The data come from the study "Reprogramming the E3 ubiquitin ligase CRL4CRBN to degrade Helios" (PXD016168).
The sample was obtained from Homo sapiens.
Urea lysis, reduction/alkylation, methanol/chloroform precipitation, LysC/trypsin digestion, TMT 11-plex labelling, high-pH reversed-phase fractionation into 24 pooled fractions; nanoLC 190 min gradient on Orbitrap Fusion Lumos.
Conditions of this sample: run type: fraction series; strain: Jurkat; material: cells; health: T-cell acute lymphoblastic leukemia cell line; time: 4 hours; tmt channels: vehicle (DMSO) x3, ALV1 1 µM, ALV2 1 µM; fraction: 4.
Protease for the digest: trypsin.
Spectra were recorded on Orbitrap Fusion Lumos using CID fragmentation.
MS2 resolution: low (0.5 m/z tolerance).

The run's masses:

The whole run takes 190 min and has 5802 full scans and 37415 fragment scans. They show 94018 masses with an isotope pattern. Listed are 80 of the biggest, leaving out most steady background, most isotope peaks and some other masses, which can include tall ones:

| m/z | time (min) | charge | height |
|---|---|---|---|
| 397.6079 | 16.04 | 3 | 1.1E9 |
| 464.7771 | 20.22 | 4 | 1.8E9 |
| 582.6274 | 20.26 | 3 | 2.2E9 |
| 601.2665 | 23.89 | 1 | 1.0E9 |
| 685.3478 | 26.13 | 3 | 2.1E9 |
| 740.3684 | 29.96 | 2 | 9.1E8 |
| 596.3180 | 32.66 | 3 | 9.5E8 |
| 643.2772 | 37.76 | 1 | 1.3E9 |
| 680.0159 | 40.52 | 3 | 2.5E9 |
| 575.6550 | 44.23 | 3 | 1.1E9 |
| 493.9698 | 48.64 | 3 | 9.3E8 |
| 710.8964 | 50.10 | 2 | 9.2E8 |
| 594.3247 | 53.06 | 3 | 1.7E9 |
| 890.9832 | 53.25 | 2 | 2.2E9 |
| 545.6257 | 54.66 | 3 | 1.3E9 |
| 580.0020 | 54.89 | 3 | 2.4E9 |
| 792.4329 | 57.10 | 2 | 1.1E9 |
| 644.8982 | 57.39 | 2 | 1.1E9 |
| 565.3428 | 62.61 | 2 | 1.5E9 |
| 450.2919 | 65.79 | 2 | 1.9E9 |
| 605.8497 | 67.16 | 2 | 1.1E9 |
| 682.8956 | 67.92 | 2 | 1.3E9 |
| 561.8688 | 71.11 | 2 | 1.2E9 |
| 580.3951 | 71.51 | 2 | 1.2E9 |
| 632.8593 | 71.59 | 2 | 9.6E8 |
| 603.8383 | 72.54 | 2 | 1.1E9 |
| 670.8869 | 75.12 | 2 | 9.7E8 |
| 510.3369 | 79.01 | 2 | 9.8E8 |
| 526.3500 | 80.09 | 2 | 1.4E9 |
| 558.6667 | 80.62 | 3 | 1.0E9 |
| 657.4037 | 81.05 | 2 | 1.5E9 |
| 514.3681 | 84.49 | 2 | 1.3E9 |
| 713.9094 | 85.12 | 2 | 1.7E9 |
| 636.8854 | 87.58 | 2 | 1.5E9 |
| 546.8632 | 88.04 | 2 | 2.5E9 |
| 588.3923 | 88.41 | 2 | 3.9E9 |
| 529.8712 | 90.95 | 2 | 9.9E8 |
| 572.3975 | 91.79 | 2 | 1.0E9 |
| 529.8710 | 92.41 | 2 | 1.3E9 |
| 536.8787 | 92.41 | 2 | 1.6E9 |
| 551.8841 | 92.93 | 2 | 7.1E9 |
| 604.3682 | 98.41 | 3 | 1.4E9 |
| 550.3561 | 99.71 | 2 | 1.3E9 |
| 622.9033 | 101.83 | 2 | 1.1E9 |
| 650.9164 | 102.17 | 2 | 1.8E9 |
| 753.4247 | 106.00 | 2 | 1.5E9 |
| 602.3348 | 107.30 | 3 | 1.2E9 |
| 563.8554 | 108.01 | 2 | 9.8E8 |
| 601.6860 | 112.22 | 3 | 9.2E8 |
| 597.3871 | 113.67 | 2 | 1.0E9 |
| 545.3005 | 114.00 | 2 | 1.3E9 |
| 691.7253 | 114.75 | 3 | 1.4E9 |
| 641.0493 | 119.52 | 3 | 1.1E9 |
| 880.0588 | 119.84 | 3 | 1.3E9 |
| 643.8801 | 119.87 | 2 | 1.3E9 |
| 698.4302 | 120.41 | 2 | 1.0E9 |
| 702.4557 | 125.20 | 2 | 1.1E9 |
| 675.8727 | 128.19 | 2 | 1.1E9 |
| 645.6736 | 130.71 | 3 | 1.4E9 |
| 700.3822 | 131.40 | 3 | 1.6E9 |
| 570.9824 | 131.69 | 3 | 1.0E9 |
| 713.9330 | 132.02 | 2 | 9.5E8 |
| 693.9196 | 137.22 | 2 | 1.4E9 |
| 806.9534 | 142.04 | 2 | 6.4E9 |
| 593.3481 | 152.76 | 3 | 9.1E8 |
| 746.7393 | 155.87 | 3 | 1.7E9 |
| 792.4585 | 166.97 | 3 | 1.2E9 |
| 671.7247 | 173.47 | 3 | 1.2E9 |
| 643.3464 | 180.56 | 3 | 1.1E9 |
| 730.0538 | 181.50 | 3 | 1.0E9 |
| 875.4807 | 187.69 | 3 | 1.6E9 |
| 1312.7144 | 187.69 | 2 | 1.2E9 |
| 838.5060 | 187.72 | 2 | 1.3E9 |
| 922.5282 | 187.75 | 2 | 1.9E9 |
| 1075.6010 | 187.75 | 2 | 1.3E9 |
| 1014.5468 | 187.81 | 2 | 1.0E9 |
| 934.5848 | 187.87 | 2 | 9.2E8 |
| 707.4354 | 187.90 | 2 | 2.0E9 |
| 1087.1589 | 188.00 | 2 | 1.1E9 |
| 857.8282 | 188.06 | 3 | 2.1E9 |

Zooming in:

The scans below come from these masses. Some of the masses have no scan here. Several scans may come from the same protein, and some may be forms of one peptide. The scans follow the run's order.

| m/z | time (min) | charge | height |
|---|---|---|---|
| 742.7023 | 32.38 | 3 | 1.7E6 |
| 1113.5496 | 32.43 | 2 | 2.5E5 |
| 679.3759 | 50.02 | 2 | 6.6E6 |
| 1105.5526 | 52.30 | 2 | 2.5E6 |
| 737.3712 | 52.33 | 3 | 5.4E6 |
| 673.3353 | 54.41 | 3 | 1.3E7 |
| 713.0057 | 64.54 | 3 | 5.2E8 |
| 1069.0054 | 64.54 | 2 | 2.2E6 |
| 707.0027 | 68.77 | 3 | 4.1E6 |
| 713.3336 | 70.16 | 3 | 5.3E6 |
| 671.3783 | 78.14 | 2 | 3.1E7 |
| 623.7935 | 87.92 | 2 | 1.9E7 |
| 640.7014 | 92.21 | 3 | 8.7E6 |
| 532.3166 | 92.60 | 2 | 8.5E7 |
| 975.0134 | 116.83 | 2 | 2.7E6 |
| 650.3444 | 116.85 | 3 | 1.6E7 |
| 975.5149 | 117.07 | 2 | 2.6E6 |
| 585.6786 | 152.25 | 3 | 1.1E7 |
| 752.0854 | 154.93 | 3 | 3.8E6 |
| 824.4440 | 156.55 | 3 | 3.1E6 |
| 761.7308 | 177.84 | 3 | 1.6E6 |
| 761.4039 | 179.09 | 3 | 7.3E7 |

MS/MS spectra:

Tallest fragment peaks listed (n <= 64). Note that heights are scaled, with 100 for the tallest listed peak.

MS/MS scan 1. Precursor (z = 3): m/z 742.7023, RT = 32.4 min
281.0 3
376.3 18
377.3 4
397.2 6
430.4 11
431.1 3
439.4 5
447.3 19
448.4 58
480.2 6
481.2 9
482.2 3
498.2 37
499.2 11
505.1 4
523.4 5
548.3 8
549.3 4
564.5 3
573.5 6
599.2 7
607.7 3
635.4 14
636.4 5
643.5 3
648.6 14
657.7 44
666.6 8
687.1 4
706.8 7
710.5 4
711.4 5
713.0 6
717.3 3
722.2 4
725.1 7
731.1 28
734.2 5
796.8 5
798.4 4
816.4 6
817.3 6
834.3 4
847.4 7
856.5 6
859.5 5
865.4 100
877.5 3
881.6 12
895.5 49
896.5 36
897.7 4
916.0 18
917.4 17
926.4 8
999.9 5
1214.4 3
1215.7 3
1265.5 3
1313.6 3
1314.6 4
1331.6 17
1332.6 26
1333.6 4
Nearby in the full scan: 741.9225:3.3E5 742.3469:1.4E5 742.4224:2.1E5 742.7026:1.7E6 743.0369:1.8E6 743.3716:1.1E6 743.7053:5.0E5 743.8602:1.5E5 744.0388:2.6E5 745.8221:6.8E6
Candidate: NNPATPSTAM(+15.99)GSSVPYSTAK(+229.16), probability 99%
Annotation:
281.0 3 unknown
376.3 18 y1
377.3 4 y1 M+1
397.2 6 b4
430.4 11 y2-17
431.1 3 unknown
439.4 5 unknown
447.3 19 y2
448.4 58 y6^2+
480.2 6 b5-18
481.2 9 b5-17
482.2 3 b5-17 M+1
498.2 37 b5
499.2 11 b5 M+1
505.1 4 unknown
523.4 5 unknown
548.3 8 y3
549.3 4 unknown
564.5 3 unknown
573.5 6 unknown
599.2 7 unknown
607.7 3 unknown
635.4 14 y4
636.4 5 y4 M+1
643.5 3 unknown
648.6 14 unknown
657.7 44 unknown
666.6 8 b14^2+
687.1 4 unknown
706.8 7 unknown
710.5 4 unknown
711.4 5 unknown
713.0 6 unknown
717.3 3 unknown
722.2 4 unknown
725.1 7 unknown
731.1 28 unknown
734.2 5 unknown
796.8 5 unknown
798.4 4 y5
816.4 6 y14^2+
817.3 6 unknown
834.3 4 unknown
847.4 7 unknown
856.5 6 unknown
859.5 5 unknown
865.4 100 y15^2+
877.5 3 y6-18
881.6 12 b18-18^2+
895.5 49 y6
896.5 36 y6 M+1
897.7 4 unknown
916.0 18 unknown
917.4 17 unknown
926.4 8 b19^2+
999.9 5 unknown
1214.4 3 unknown
1215.7 3 unknown
1265.5 3 unknown
1313.6 3 b14-18
1314.6 4 b14-17
1331.6 17 b14
1332.6 26 unknown
1333.6 4 unknown

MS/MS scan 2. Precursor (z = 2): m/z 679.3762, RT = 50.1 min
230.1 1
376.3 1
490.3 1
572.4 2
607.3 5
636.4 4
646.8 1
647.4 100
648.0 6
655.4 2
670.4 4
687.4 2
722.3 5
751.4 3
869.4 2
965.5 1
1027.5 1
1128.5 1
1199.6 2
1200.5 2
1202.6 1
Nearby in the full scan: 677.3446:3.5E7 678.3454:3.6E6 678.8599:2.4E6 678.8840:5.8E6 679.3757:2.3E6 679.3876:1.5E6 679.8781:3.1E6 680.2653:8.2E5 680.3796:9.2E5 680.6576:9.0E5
Candidate: (+229.16)-YVDDIM(+15.99)K(+229.16), probability 90%
Annotation:
230.1 1 unknown
376.3 1 y1
490.3 1 unknown
572.4 2 unknown
607.3 5 b3
636.4 4 y3
646.8 1 unknown
647.4 100 unknown
648.0 6 unknown
655.4 2 unknown
670.4 4 precursor-18^2+
687.4 2 unknown
722.3 5 b4
751.4 3 y4
869.4 2 unknown
965.5 1 unknown
1027.5 1 unknown
1128.5 1 unknown
1199.6 2 unknown
1200.5 2 unknown
1202.6 1 unknown

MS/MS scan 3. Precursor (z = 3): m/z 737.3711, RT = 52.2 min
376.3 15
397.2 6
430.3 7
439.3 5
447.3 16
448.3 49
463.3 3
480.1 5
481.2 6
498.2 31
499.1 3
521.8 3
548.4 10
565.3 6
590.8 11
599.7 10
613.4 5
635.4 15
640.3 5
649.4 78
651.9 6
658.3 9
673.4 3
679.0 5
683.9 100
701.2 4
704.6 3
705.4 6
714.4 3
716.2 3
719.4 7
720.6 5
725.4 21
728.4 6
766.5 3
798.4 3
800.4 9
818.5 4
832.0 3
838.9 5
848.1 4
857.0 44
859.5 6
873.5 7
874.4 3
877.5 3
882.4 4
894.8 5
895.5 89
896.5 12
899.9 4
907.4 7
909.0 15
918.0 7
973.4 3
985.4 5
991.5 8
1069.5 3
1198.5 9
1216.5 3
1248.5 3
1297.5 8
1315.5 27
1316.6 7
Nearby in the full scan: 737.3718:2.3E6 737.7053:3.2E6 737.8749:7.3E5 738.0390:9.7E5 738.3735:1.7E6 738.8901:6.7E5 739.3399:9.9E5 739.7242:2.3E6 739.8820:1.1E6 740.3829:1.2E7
Against scan 1, the neutral mass is about 15.99 Da lighter. Shared peaks include that scan's b5, y1, y2, y3, y4, y5, y6 and y6^2+. Shifted by that mass, divided by the ion's charge: scan 1's b14 to 1315.5, b14^2+ to 658.3, b19^2+ to 918.0, y15^2+ to 857.0.
Candidate: NNPATPSTAMGSSVPYSTAK(+229.16), probability 99%
Annotation:
376.3 15 y1
397.2 6 b4
430.3 7 y2-17
439.3 5 unknown
447.3 16 y2
448.3 49 y6^2+
463.3 3 unknown
480.1 5 unknown
481.2 6 b5-17
498.2 31 b5
499.1 3 b5 M+1
521.8 3 b11^2+
548.4 10 y3
565.3 6 b12^2+
590.8 11 unknown
599.7 10 unknown
613.4 5 y10^2+
635.4 15 y4
640.3 5 unknown
649.4 78 b14-18^2+
651.9 6 unknown
658.3 9 b14^2+
673.4 3 unknown
679.0 5 y11^2+
683.9 100 unknown
701.2 4 unknown
704.6 3 unknown
705.4 6 unknown
714.4 3 y12^2+
716.2 3 unknown
719.4 7 unknown
720.6 5 unknown
725.4 21 unknown
728.4 6 unknown
766.5 3 unknown
798.4 3 y5
800.4 9 unknown
818.5 4 unknown
832.0 3 b17^2+
838.9 5 unknown
848.1 4 unknown
857.0 44 y15^2+
859.5 6 unknown
873.5 7 unknown
874.4 3 unknown
877.5 3 y6-18
882.4 4 b18^2+
894.8 5 unknown
895.5 89 y6
896.5 12 y6 M+1
899.9 4 unknown
907.4 7 y16^2+
909.0 15 b19-18^2+
918.0 7 b19^2+
973.4 3 unknown
985.4 5 b10
991.5 8 y18^2+
1069.5 3 unknown
1198.5 9 b13-18
1216.5 3 b13
1248.5 3 unknown
1297.5 8 unknown
1315.5 27 b14
1316.6 7 b14 M+1

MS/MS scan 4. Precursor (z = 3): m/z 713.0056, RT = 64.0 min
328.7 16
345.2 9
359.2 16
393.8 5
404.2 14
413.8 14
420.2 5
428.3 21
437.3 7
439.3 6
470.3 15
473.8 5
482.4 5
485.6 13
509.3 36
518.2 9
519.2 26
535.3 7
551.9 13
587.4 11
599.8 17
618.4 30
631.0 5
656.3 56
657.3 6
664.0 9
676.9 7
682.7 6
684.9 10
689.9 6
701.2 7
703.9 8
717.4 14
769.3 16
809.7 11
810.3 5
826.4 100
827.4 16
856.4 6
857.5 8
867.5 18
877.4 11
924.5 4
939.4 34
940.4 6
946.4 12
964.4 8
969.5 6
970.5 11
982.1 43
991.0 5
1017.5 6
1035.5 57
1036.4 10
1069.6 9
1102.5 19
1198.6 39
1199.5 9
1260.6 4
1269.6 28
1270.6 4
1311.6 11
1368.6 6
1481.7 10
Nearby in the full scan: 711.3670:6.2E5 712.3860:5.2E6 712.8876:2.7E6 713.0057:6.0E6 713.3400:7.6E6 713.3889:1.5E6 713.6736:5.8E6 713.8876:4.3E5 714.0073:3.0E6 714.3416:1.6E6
Candidate: (+229.16)-VC(+57.02)EVC(+57.02)SAYLGLHDNDR, probability 99%
Annotation:
328.7 16 y5^2+
345.2 9 unknown
359.2 16 b4^2+
393.8 5 unknown
404.2 14 y3
413.8 14 y7^2+
420.2 5 unknown
428.3 21 unknown
437.3 7 unknown
439.3 6 b5^2+
470.3 15 y8^2+
473.8 5 unknown
482.4 5 unknown
485.6 13 unknown
509.3 36 unknown
518.2 9 b7^2+
519.2 26 y4
535.3 7 unknown
551.9 13 y9^2+
587.4 11 y10^2+
599.8 17 b8^2+
618.4 30 b3
631.0 5 y11^2+
656.3 56 y5
657.3 6 y5 M+1
664.0 9 unknown
676.9 7 unknown
682.7 6 unknown
684.9 10 b10^2+
689.9 6 unknown
701.2 7 unknown
703.9 8 unknown
717.4 14 b4
769.3 16 y6
809.7 11 b12^2+
810.3 5 unknown
826.4 100 y7
827.4 16 y7 M+1
856.4 6 unknown
857.5 8 unknown
867.5 18 b13^2+
877.4 11 b5
924.5 4 b14^2+
939.4 34 y8
940.4 6 y8 M+1
946.4 12 b6-18
964.4 8 b6
969.5 6 unknown
970.5 11 unknown
982.1 43 b15^2+
991.0 5 unknown
1017.5 6 b7-18
1035.5 57 b7
1036.4 10 b7 M+1
1069.6 9 unknown
1102.5 19 y9
1198.6 39 b8
1199.5 9 b8 M+1
1260.6 4 y11
1269.6 28 unknown
1270.6 4 unknown
1311.6 11 b9
1368.6 6 b10
1481.7 10 b11

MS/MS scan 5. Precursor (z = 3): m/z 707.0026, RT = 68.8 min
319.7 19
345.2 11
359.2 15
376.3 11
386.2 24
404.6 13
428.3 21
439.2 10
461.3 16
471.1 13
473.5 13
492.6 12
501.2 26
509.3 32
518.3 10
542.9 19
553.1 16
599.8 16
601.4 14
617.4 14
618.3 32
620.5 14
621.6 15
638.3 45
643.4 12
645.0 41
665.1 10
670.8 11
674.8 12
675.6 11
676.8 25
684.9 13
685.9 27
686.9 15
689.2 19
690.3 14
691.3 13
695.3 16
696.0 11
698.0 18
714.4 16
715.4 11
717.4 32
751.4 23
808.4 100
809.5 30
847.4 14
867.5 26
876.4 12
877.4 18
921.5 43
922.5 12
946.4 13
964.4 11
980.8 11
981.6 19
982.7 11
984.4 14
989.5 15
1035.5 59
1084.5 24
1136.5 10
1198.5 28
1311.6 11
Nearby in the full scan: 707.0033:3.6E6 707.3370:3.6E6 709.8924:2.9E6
Candidate: no peptide assigned

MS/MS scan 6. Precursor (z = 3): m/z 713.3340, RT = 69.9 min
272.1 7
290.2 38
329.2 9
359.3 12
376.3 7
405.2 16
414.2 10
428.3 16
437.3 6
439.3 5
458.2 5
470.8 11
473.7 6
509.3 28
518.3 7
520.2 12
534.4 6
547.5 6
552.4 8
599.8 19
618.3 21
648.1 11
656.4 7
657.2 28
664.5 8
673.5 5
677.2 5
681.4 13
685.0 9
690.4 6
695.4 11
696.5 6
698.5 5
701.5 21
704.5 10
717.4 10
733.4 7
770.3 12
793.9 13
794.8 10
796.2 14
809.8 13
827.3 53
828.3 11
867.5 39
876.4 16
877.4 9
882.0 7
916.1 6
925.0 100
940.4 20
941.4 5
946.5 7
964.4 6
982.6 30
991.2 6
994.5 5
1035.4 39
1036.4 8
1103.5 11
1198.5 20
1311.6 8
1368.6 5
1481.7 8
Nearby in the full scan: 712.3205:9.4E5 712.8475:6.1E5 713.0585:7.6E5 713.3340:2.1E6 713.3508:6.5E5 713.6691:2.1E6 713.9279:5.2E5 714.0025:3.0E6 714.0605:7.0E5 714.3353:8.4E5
Against scan 4, this peptide measures about 0.99 Da heavier. Recurring here: scan 4's b9, b10, b10^2+, b11, b12^2+, b13^2+, y7^2+ and y9^2+.
Candidate: (+229.16)-VC(+57.02)EVC(+57.02)SAYLGLHDN(+0.98)DR, probability 99%
Annotation:
272.1 7 y2-18
290.2 38 y2
329.2 9 b1
359.3 12 b4^2+
376.3 7 unknown
405.2 16 y3
414.2 10 y7^2+
428.3 16 unknown
437.3 6 unknown
439.3 5 unknown
458.2 5 unknown
470.8 11 y8^2+
473.7 6 unknown
509.3 28 unknown
518.3 7 unknown
520.2 12 y4
534.4 6 unknown
547.5 6 unknown
552.4 8 y9^2+
599.8 19 b8^2+
618.3 21 b3
648.1 11 unknown
656.4 7 b9^2+
657.2 28 y5
664.5 8 unknown
673.5 5 unknown
677.2 5 unknown
681.4 13 unknown
685.0 9 b10^2+
690.4 6 unknown
695.4 11 unknown
696.5 6 unknown
698.5 5 unknown
701.5 21 unknown
704.5 10 unknown
717.4 10 b4
733.4 7 unknown
770.3 12 y6
793.9 13 unknown
794.8 10 unknown
796.2 14 unknown
809.8 13 b12^2+
827.3 53 y7
828.3 11 y7 M+1
867.5 39 b13^2+
876.4 16 unknown
877.4 9 unknown
882.0 7 unknown
916.1 6 b14-18^2+
925.0 100 b14^2+
940.4 20 y8
941.4 5 y8 M+1
946.5 7 b6-18
964.4 6 b6
982.6 30 b15^2+
991.2 6 unknown
994.5 5 unknown
1035.4 39 b7
1036.4 8 b7 M+1
1103.5 11 y9
1198.5 20 b8
1311.6 8 b9
1368.6 5 b10
1481.7 8 b11

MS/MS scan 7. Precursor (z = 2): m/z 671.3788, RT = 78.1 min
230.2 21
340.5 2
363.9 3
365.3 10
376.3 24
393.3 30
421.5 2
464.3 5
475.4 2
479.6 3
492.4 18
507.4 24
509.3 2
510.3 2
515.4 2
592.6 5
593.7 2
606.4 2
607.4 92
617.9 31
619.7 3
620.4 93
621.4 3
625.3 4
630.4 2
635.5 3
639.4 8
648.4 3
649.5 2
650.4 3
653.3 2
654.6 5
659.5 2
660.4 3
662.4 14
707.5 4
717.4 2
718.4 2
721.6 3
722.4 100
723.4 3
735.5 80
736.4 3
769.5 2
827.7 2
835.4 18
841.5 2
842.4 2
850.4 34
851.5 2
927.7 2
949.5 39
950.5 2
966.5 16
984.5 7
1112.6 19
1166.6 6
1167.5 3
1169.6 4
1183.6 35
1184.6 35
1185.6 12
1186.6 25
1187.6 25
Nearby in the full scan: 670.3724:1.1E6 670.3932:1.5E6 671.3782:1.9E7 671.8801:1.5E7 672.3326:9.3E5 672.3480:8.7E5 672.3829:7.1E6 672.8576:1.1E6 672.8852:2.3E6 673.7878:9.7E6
Against scan 2, the neutral mass is about 15.99 Da lighter. The peaks in common include that scan's b3, b4 and y1. Moved by the same mass: that scan's y3 to 620.4, y4 to 735.5.
Candidate: (+229.16)-YVDDIMK(+229.16), probability 99%
Annotation:
230.2 21 unknown
340.5 2 unknown
363.9 3 unknown
365.3 10 a1
376.3 24 y1
393.3 30 b1
421.5 2 unknown
464.3 5 a2
475.4 2 unknown
479.6 3 unknown
492.4 18 b2
507.4 24 y2
509.3 2 unknown
510.3 2 unknown
515.4 2 unknown
592.6 5 unknown
593.7 2 unknown
606.4 2 unknown
607.4 92 b3
617.9 31 unknown
619.7 3 unknown
620.4 93 y3
621.4 3 y3 M+1
625.3 4 unknown
630.4 2 unknown
635.5 3 unknown
639.4 8 unknown
648.4 3 unknown
649.5 2 unknown
650.4 3 unknown
653.3 2 unknown
654.6 5 unknown
659.5 2 unknown
660.4 3 unknown
662.4 14 precursor-18^2+
707.5 4 unknown
717.4 2 y4-18
718.4 2 unknown
721.6 3 unknown
722.4 100 b4
723.4 3 b4 M+1
735.5 80 y4
736.4 3 y4 M+1
769.5 2 unknown
827.7 2 unknown
835.4 18 b5
841.5 2 unknown
842.4 2 unknown
850.4 34 y5
851.5 2 y5 M+1
927.7 2 unknown
949.5 39 y6
950.5 2 y6 M+1
966.5 16 b6
984.5 7 unknown
1112.6 19 unknown
1166.6 6 unknown
1167.5 3 unknown
1169.6 4 unknown
1183.6 35 unknown
1184.6 35 unknown
1185.6 12 unknown
1186.6 25 unknown
1187.6 25 unknown

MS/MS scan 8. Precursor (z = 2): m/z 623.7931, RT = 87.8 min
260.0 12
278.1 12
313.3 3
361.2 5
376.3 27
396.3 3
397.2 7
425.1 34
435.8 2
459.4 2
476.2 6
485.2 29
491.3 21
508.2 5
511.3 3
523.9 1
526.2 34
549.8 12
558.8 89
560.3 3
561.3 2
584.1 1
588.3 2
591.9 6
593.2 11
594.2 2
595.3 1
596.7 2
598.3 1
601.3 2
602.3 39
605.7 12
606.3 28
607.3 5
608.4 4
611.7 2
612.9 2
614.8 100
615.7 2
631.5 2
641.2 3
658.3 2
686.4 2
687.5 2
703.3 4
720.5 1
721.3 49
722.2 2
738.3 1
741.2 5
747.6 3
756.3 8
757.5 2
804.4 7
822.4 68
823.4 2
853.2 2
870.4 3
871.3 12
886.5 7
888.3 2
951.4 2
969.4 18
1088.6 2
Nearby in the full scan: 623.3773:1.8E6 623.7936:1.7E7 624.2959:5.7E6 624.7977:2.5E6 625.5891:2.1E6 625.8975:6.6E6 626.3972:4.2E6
Candidate: not identified

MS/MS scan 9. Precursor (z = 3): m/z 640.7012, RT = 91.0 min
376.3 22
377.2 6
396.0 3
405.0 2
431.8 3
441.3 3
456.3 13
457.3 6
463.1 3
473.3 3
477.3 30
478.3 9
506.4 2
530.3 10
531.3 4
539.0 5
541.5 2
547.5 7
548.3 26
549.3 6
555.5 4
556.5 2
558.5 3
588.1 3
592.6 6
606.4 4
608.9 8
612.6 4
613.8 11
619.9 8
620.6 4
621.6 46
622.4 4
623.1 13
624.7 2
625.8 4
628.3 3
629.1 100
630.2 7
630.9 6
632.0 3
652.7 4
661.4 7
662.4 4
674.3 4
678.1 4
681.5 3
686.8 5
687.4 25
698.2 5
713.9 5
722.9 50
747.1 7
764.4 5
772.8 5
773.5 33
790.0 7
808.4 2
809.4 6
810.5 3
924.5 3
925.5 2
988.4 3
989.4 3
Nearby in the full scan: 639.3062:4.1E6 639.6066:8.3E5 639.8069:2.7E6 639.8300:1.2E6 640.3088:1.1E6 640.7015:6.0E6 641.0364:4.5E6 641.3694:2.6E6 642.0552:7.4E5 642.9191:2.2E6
Candidate: (+229.16)-IIPQGADSTM(+15.99)LATK(+229.16), probability 99%
Annotation:
376.3 22 y1
377.2 6 y1 M+1
396.0 3 unknown
405.0 2 unknown
431.8 3 unknown
441.3 3 unknown
456.3 13 b2
457.3 6 unknown
463.1 3 unknown
473.3 3 unknown
477.3 30 y2
478.3 9 y2 M+1
506.4 2 unknown
530.3 10 y3-18
531.3 4 unknown
539.0 5 unknown
541.5 2 unknown
547.5 7 unknown
548.3 26 y3
549.3 6 y3 M+1
555.5 4 unknown
556.5 2 unknown
558.5 3 unknown
588.1 3 unknown
592.6 6 unknown
606.4 4 unknown
608.9 8 unknown
612.6 4 unknown
613.8 11 unknown
619.9 8 unknown
620.6 4 unknown
621.6 46 b10-18^2+
622.4 4 unknown
623.1 13 unknown
624.7 2 unknown
625.8 4 unknown
628.3 3 unknown
629.1 100 unknown
630.2 7 unknown
630.9 6 unknown
632.0 3 unknown
652.7 4 unknown
661.4 7 y4
662.4 4 unknown
674.3 4 unknown
678.1 4 unknown
681.5 3 b4
686.8 5 unknown
687.4 25 unknown
698.2 5 unknown
713.9 5 unknown
722.9 50 b12^2+
747.1 7 unknown
764.4 5 unknown
772.8 5 unknown
773.5 33 unknown
790.0 7 unknown
808.4 2 y5
809.4 6 b6
810.5 3 b6 M+1
924.5 3 b7
925.5 2 unknown
988.4 3 unknown
989.4 3 unknown

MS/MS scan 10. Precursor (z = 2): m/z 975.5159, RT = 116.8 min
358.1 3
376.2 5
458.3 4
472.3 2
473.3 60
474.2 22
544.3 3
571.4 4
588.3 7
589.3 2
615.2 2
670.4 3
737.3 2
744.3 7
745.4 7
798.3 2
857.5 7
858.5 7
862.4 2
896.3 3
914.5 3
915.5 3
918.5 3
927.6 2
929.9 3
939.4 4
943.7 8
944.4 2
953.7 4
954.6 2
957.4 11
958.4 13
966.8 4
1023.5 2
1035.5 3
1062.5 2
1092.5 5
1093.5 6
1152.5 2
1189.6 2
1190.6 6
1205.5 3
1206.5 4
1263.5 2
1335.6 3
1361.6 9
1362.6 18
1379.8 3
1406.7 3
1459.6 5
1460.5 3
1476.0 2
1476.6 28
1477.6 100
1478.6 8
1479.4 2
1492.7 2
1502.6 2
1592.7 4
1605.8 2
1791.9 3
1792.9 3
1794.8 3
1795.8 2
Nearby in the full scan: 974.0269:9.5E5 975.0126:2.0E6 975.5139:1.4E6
Candidate: (+229.16)-QWAEIGFQGDDPK(+229.16) isolated at M+1, probability 95%; else (+229.16)-QWAEIGFQ(+0.98)GDDPK(+229.16), probability 5%
A deamidated peptide is hard to tell from a heavier isotope of the unmodified one.
Annotation for the leading candidate:
358.1 3 unknown
376.2 5 y1
458.3 4 unknown
472.3 2 unknown
473.3 60 y2
474.2 22 y2 M+1
544.3 3 b2
571.4 4 unknown
588.3 7 y3
589.3 2 y3 M+1
615.2 2 b3
670.4 3 unknown
737.3 2 unknown
744.3 7 b4
745.4 7 unknown
798.3 2 unknown
857.5 7 b5
858.5 7 unknown
862.4 2 unknown
896.3 3 unknown
914.5 3 b6
915.5 3 unknown
918.5 3 unknown
927.6 2 unknown
929.9 3 unknown
939.4 4 unknown
943.7 8 unknown
944.4 2 unknown
953.7 4 unknown
954.6 2 unknown
957.4 11 unknown
958.4 13 unknown
966.8 4 unknown
1023.5 2 unknown
1035.5 3 y7
1062.5 2 unknown
1092.5 5 y8
1093.5 6 unknown
1152.5 2 unknown
1189.6 2 b8
1190.6 6 unknown
1205.5 3 y9
1206.5 4 unknown
1263.5 2 unknown
1335.6 3 unknown
1361.6 9 b10
1362.6 18 unknown
1379.8 3 unknown
1406.7 3 unknown
1459.6 5 b11-17
1460.5 3 b11-17 M+1
1476.0 2 unknown
1476.6 28 b11
1477.6 100 unknown
1478.6 8 unknown
1479.4 2 unknown
1492.7 2 unknown
1502.6 2 unknown
1592.7 4 unknown
1605.8 2 unknown
1791.9 3 unknown
1792.9 3 unknown
1794.8 3 unknown
1795.8 2 unknown

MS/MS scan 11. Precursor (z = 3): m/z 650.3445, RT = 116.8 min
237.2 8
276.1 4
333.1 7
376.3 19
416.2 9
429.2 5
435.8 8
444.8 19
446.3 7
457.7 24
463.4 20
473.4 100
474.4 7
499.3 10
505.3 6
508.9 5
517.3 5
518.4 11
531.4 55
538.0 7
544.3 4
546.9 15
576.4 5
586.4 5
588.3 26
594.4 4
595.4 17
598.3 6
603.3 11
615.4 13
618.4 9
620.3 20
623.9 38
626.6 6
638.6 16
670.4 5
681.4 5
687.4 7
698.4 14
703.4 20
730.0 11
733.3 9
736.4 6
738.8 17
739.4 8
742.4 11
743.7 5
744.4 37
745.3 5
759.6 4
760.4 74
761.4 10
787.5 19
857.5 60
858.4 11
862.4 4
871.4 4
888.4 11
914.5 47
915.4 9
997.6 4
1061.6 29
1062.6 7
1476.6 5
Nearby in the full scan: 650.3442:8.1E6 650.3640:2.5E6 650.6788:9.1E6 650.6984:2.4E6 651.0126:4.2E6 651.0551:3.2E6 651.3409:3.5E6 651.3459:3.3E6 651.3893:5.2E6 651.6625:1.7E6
Candidate: (+229.16)-QWAEIGFQGDDPK(+229.16), probability 99%
Annotation:
237.2 8 y2^2+
276.1 4 unknown
333.1 7 unknown
376.3 19 y1
416.2 9 unknown
429.2 5 b5^2+
435.8 8 y6-18^2+
444.8 19 y6^2+
446.3 7 unknown
457.7 24 b6^2+
463.4 20 unknown
473.4 100 y2
474.4 7 y2 M+1
499.3 10 unknown
505.3 6 unknown
508.9 5 unknown
517.3 5 unknown
518.4 11 y7^2+
531.4 55 b7^2+
538.0 7 unknown
544.3 4 b2
546.9 15 y8^2+
576.4 5 unknown
586.4 5 b8-18^2+
588.3 26 y3
594.4 4 y9-18^2+
595.4 17 b8^2+
598.3 6 b3-17
603.3 11 y9^2+
615.4 13 b3
618.4 9 unknown
620.3 20 unknown
623.9 38 b9^2+
626.6 6 unknown
638.6 16 unknown
670.4 5 unknown
681.4 5 b10^2+
687.4 7 unknown
698.4 14 unknown
703.4 20 y4
730.0 11 b11-18^2+
733.3 9 unknown
736.4 6 unknown
738.8 17 b11^2+
739.4 8 unknown
742.4 11 y5-18
743.7 5 unknown
744.4 37 b4
745.3 5 b4 M+1
759.6 4 unknown
760.4 74 y5
761.4 10 y5 M+1
787.5 19 b12^2+ or y12-18^2+
857.5 60 b5
858.4 11 b5 M+1
862.4 4 unknown
871.4 4 y6-17
888.4 11 y6
914.5 47 b6
915.4 9 b6 M+1
997.6 4 unknown
1061.6 29 b7
1062.6 7 b7 M+1
1476.6 5 b11

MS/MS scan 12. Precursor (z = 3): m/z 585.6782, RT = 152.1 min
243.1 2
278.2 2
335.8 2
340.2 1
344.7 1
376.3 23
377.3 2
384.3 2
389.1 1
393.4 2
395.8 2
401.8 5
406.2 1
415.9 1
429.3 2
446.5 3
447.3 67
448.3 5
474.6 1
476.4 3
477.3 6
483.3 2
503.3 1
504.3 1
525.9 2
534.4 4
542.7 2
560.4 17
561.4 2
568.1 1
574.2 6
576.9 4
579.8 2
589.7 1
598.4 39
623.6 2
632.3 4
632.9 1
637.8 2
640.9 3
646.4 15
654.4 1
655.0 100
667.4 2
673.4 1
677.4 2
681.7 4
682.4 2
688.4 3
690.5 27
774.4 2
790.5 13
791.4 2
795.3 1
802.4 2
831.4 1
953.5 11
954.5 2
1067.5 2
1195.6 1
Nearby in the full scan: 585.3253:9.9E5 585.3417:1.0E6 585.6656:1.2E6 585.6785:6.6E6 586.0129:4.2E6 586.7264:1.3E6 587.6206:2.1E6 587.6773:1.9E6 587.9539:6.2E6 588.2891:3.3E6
Candidate: (+229.16)-FVSNLYNQLAK(+229.16), probability 99%
Annotation:
243.1 2 unknown
278.2 2 unknown
335.8 2 unknown
340.2 1 unknown
344.7 1 unknown
376.3 23 y1
377.3 2 y1 M+1
384.3 2 unknown
389.1 1 unknown
393.4 2 unknown
395.8 2 unknown
401.8 5 y5^2+
406.2 1 unknown
415.9 1 unknown
429.3 2 unknown
446.5 3 unknown
447.3 67 y2
448.3 5 unknown
474.6 1 unknown
476.4 3 b2
477.3 6 b6^2+
483.3 2 unknown
503.3 1 unknown
504.3 1 unknown
525.9 2 unknown
534.4 4 b7^2+
542.7 2 unknown
560.4 17 y3
561.4 2 y3 M+1
568.1 1 unknown
574.2 6 unknown
576.9 4 unknown
579.8 2 unknown
589.7 1 unknown
598.4 39 b8^2+
623.6 2 unknown
632.3 4 unknown
632.9 1 unknown
637.8 2 unknown
640.9 3 unknown
646.4 15 unknown
654.4 1 unknown
655.0 100 b9^2+
667.4 2 unknown
673.4 1 unknown
677.4 2 b4
681.7 4 unknown
682.4 2 unknown
688.4 3 y4
690.5 27 b10^2+
774.4 2 unknown
790.5 13 b5
791.4 2 b5 M+1
795.3 1 unknown
802.4 2 y5
831.4 1 unknown
953.5 11 b6
954.5 2 b6 M+1
1067.5 2 b7
1195.6 1 unknown

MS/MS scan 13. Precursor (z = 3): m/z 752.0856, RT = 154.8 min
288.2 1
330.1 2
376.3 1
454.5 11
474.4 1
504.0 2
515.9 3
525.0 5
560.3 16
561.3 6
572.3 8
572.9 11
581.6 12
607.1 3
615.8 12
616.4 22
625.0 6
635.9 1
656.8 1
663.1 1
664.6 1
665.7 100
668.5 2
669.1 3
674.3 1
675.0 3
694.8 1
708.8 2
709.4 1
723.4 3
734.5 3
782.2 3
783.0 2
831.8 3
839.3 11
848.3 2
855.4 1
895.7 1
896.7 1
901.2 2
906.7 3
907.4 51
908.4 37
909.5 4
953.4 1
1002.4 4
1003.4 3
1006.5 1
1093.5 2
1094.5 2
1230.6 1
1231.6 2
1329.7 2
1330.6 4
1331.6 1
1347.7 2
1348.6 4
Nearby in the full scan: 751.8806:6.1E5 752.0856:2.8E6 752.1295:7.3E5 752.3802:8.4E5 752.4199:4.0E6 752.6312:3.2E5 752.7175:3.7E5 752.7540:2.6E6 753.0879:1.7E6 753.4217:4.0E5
Candidate: (+229.16)-TTIAAMETISVPSYPSK(+229.16), probability 99%
Annotation:
288.2 1 unknown
330.1 2 unknown
376.3 1 unknown
454.5 11 y6^2+
474.4 1 unknown
504.0 2 unknown
515.9 3 b8-18^2+
525.0 5 b8^2+
560.3 16 y3
561.3 6 y3 M+1
572.3 8 b9-18^2+
572.9 11 unknown
581.6 12 b9^2+
607.1 3 unknown
615.8 12 b10-18^2+
616.4 22 b4
625.0 6 b10^2+
635.9 1 unknown
656.8 1 unknown
663.1 1 unknown
664.6 1 unknown
665.7 100 b11-18^2+
668.5 2 unknown
669.1 3 unknown
674.3 1 unknown
675.0 3 unknown
694.8 1 unknown
708.8 2 unknown
709.4 1 unknown
723.4 3 y4
734.5 3 unknown
782.2 3 unknown
783.0 2 unknown
831.8 3 unknown
839.3 11 b14-18^2+ or b14-17^2+
848.3 2 unknown
855.4 1 unknown
895.7 1 unknown
896.7 1 unknown
901.2 2 unknown
906.7 3 unknown
907.4 51 y6
908.4 37 y6 M+1
909.5 4 unknown
953.4 1 unknown
1002.4 4 unknown
1003.4 3 unknown
1006.5 1 unknown
1093.5 2 unknown
1094.5 2 unknown
1230.6 1 unknown
1231.6 2 unknown
1329.7 2 b11-18
1330.6 4 unknown
1331.6 1 unknown
1347.7 2 b11
1348.6 4 unknown

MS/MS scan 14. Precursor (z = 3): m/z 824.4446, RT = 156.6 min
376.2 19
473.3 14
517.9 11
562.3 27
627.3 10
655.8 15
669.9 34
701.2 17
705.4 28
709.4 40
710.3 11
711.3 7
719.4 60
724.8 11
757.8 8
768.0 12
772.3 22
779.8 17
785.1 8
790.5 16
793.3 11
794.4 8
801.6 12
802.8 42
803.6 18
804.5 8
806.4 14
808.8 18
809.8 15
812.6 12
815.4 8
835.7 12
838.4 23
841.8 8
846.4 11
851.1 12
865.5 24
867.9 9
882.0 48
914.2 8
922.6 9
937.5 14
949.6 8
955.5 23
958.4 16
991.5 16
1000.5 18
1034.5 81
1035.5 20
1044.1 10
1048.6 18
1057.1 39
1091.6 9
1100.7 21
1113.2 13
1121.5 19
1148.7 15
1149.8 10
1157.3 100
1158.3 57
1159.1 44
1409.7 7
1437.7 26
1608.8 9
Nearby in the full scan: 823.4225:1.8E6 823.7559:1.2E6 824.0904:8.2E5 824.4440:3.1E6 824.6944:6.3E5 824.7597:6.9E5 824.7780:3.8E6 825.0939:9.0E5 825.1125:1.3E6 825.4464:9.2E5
Candidate: (+229.16)-EFNSRPGTGYVPVEFWK(+229.16), probability 99%
Annotation:
376.2 19 y1
473.3 14 unknown
517.9 11 y6^2+
562.3 27 y2
627.3 10 unknown
655.8 15 unknown
669.9 34 b10^2+
701.2 17 unknown
705.4 28 unknown
709.4 40 y3
710.3 11 y3 M+1
711.3 7 unknown
719.4 60 b11^2+
724.8 11 unknown
757.8 8 unknown
768.0 12 b12^2+
772.3 22 unknown
779.8 17 unknown
785.1 8 unknown
790.5 16 unknown
793.3 11 unknown
794.4 8 unknown
801.6 12 unknown
802.8 42 unknown
803.6 18 unknown
804.5 8 unknown
806.4 14 unknown
808.8 18 b13-17^2+ or b13-18^2+
809.8 15 unknown
812.6 12 unknown
815.4 8 unknown
835.7 12 unknown
838.4 23 y4
841.8 8 unknown
846.4 11 b5-17
851.1 12 unknown
865.5 24 unknown
867.9 9 unknown
882.0 48 b14^2+
914.2 8 unknown
922.6 9 unknown
937.5 14 y5
949.6 8 unknown
955.5 23 b15^2+
958.4 16 unknown
991.5 16 unknown
1000.5 18 b7-17
1034.5 81 y6
1035.5 20 y6 M+1
1044.1 10 unknown
1048.6 18 unknown
1057.1 39 y16^2+
1091.6 9 unknown
1100.7 21 unknown
1113.2 13 unknown
1121.5 19 unknown
1148.7 15 unknown
1149.8 10 unknown
1157.3 100 unknown
1158.3 57 unknown
1159.1 44 unknown
1409.7 7 a11
1437.7 26 b11
1608.8 9 y12

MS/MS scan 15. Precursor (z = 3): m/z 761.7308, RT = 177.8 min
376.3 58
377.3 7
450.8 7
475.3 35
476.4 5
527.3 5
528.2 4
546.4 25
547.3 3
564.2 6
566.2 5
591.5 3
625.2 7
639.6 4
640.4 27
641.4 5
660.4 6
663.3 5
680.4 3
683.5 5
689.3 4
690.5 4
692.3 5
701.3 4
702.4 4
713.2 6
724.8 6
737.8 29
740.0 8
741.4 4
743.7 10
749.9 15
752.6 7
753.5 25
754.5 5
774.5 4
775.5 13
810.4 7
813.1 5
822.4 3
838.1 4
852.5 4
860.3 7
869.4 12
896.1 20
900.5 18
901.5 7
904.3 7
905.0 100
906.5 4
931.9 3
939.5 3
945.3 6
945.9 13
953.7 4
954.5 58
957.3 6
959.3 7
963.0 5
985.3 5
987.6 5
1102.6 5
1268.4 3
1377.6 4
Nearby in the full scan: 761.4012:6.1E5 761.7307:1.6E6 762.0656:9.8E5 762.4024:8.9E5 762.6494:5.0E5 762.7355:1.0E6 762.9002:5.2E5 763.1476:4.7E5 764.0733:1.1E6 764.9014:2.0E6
Candidate: (+229.16)-SPLIIFSDC(+57.02)DMN(+0.98)NAVK(+229.16), probability 85%; else (+229.16)-SPLIIFSDC(+57.02)DMNN(+0.98)AVK(+229.16), probability 10%
The fragments leave the site open.
Annotation for the leading candidate:
376.3 58 y1
377.3 7 y1 M+1
450.8 7 unknown
475.3 35 y2
476.4 5 y2 M+1
527.3 5 b3
528.2 4 unknown
546.4 25 y3
547.3 3 y3 M+1
564.2 6 unknown
566.2 5 unknown
591.5 3 y8^2+
625.2 7 unknown
639.6 4 unknown
640.4 27 b4
641.4 5 b4 M+1
660.4 6 y4
663.3 5 unknown
680.4 3 unknown
683.5 5 unknown
689.3 4 unknown
690.5 4 unknown
692.3 5 y10^2+
701.3 4 unknown
702.4 4 unknown
713.2 6 unknown
724.8 6 unknown
737.8 29 unknown
740.0 8 unknown
741.4 4 unknown
743.7 10 unknown
749.9 15 unknown
752.6 7 unknown
753.5 25 b5
754.5 5 b5 M+1
774.5 4 unknown
775.5 13 y5
810.4 7 unknown
813.1 5 unknown
822.4 3 y12^2+
838.1 4 unknown
852.5 4 unknown
860.3 7 unknown
869.4 12 b13^2+
896.1 20 b14-18^2+
900.5 18 b6
901.5 7 b6 M+1
904.3 7 unknown
905.0 100 b14^2+
906.5 4 y6
931.9 3 unknown
939.5 3 unknown
945.3 6 unknown
945.9 13 b15-18^2+ or b15-17^2+
953.7 4 unknown
954.5 58 b15^2+
957.3 6 unknown
959.3 7 unknown
963.0 5 unknown
985.3 5 unknown
987.6 5 b7
1102.6 5 b8
1268.4 3 unknown
1377.6 4 b10

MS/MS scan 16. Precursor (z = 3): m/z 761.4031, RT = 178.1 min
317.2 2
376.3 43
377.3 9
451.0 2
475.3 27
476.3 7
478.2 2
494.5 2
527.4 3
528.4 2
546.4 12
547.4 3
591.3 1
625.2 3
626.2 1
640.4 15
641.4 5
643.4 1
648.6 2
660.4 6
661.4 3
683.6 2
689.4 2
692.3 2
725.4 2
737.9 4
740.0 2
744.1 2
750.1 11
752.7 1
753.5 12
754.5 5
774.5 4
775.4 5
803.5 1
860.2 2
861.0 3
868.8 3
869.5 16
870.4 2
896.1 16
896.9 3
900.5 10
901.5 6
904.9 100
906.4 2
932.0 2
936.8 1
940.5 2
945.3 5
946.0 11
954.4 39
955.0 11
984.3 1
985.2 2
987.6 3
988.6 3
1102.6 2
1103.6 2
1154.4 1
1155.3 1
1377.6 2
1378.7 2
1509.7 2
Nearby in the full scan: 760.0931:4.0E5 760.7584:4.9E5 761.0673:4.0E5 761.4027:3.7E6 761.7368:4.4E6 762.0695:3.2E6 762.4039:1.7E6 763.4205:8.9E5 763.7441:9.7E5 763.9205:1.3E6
Compared with scan 15, the neutral mass is about 0.98 Da lighter. Shared peaks include scan 15's b8, b10, b14^2+, b15^2+, y1, y2, y3 and y4.
Candidate: (+229.16)-SPLIIFSDC(+57.02)DMNNAVK(+229.16), probability 99%
Annotation:
317.2 2 b1
376.3 43 y1
377.3 9 y1 M+1
451.0 2 unknown
475.3 27 y2
476.3 7 y2 M+1
478.2 2 unknown
494.5 2 unknown
527.4 3 b3
528.4 2 unknown
546.4 12 y3
547.4 3 y3 M+1
591.3 1 unknown
625.2 3 unknown
626.2 1 unknown
640.4 15 b4
641.4 5 b4 M+1
643.4 1 unknown
648.6 2 unknown
660.4 6 y4
661.4 3 y4 M+1
683.6 2 unknown
689.4 2 b10^2+
692.3 2 unknown
725.4 2 unknown
737.9 4 unknown
740.0 2 unknown
744.1 2 unknown
750.1 11 unknown
752.7 1 unknown
753.5 12 b5
754.5 5 b5 M+1
774.5 4 y5
775.4 5 unknown
803.5 1 unknown
860.2 2 unknown
861.0 3 unknown
868.8 3 b13^2+
869.5 16 unknown
870.4 2 unknown
896.1 16 unknown
896.9 3 unknown
900.5 10 b6
901.5 6 b6 M+1
904.9 100 b14^2+
906.4 2 unknown
932.0 2 unknown
936.8 1 unknown
940.5 2 unknown
945.3 5 unknown
946.0 11 unknown
954.4 39 b15^2+
955.0 11 unknown
984.3 1 unknown
985.2 2 unknown
987.6 3 b7
988.6 3 b7 M+1
1102.6 2 b8
1103.6 2 b8 M+1
1154.4 1 unknown
1155.3 1 unknown
1377.6 2 b10
1378.7 2 b10 M+1
1509.7 2 unknown

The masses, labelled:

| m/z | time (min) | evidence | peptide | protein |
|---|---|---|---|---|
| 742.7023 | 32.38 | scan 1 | NNPATPSTAM(+15.99)GSSVPYSTAK(+229.16) | NUP214 |
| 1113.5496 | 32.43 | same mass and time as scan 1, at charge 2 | NNPATPSTAM(+15.99)GSSVPYSTAK(+229.16) | NUP214 |
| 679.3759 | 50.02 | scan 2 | (+229.16)-YVDDIM(+15.99)K(+229.16) | ELMOD2 |
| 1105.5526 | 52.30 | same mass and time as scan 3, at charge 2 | NNPATPSTAMGSSVPYSTAK(+229.16) | NUP214 |
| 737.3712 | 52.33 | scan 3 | NNPATPSTAMGSSVPYSTAK(+229.16) | NUP214 |
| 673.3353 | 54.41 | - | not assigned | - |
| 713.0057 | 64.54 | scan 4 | (+229.16)-VC(+57.02)EVC(+57.02)SAYLGLHDNDR | LUC7L2 (or a close relative) |
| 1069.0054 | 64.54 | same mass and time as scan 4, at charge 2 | (+229.16)-VC(+57.02)EVC(+57.02)SAYLGLHDNDR | LUC7L2 (or a close relative) |
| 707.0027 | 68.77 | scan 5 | not assigned | - |
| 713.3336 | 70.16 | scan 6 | (+229.16)-VC(+57.02)EVC(+57.02)SAYLGLHDN(+0.98)DR | LUC7L2 (or a close relative) |
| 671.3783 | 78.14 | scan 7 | (+229.16)-YVDDIMK(+229.16) | ELMOD2 |
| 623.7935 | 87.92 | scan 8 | not assigned | - |
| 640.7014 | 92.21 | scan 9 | (+229.16)-IIPQGADSTM(+15.99)LATK(+229.16) | NUP214 |
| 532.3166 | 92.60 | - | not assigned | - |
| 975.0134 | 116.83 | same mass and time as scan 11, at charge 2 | (+229.16)-QWAEIGFQGDDPK(+229.16) | ELMOD2 |
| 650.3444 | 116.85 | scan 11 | (+229.16)-QWAEIGFQGDDPK(+229.16) | ELMOD2 |
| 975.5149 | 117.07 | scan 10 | (+229.16)-QWAEIGFQGDDPK(+229.16) isolated at M+1 | ELMOD2 |
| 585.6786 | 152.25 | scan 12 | (+229.16)-FVSNLYNQLAK(+229.16) | ARHGAP35 |
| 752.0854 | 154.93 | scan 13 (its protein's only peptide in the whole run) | (+229.16)-TTIAAMETISVPSYPSK(+229.16) | TP53BP2 (rests on one peptide) |
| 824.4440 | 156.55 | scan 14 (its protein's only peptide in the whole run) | (+229.16)-EFNSRPGTGYVPVEFWK(+229.16) | CBFA2T2 (rests on one peptide) |
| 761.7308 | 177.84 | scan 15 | (+229.16)-SPLIIFSDC(+57.02)DMN(+0.98)NAVK(+229.16) (site uncertain) | ALDH9A1 |
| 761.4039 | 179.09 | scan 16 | (+229.16)-SPLIIFSDC(+57.02)DMNNAVK(+229.16) | ALDH9A1 |

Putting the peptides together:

- Scans 1, 3 and 9: 2 peptides of Nuclear pore complex protein Nup214 (NUP214, P35658). These scans cover residues 1060-1073 and 1130-1149 of its 2090 residues.
- Scans 2, 7, 10 and 11: 2 peptides of ELMO domain-containing protein 2 (ELMOD2, Q8IZ81). These scans cover residues 73-79 and 151-163 of its 293 residues.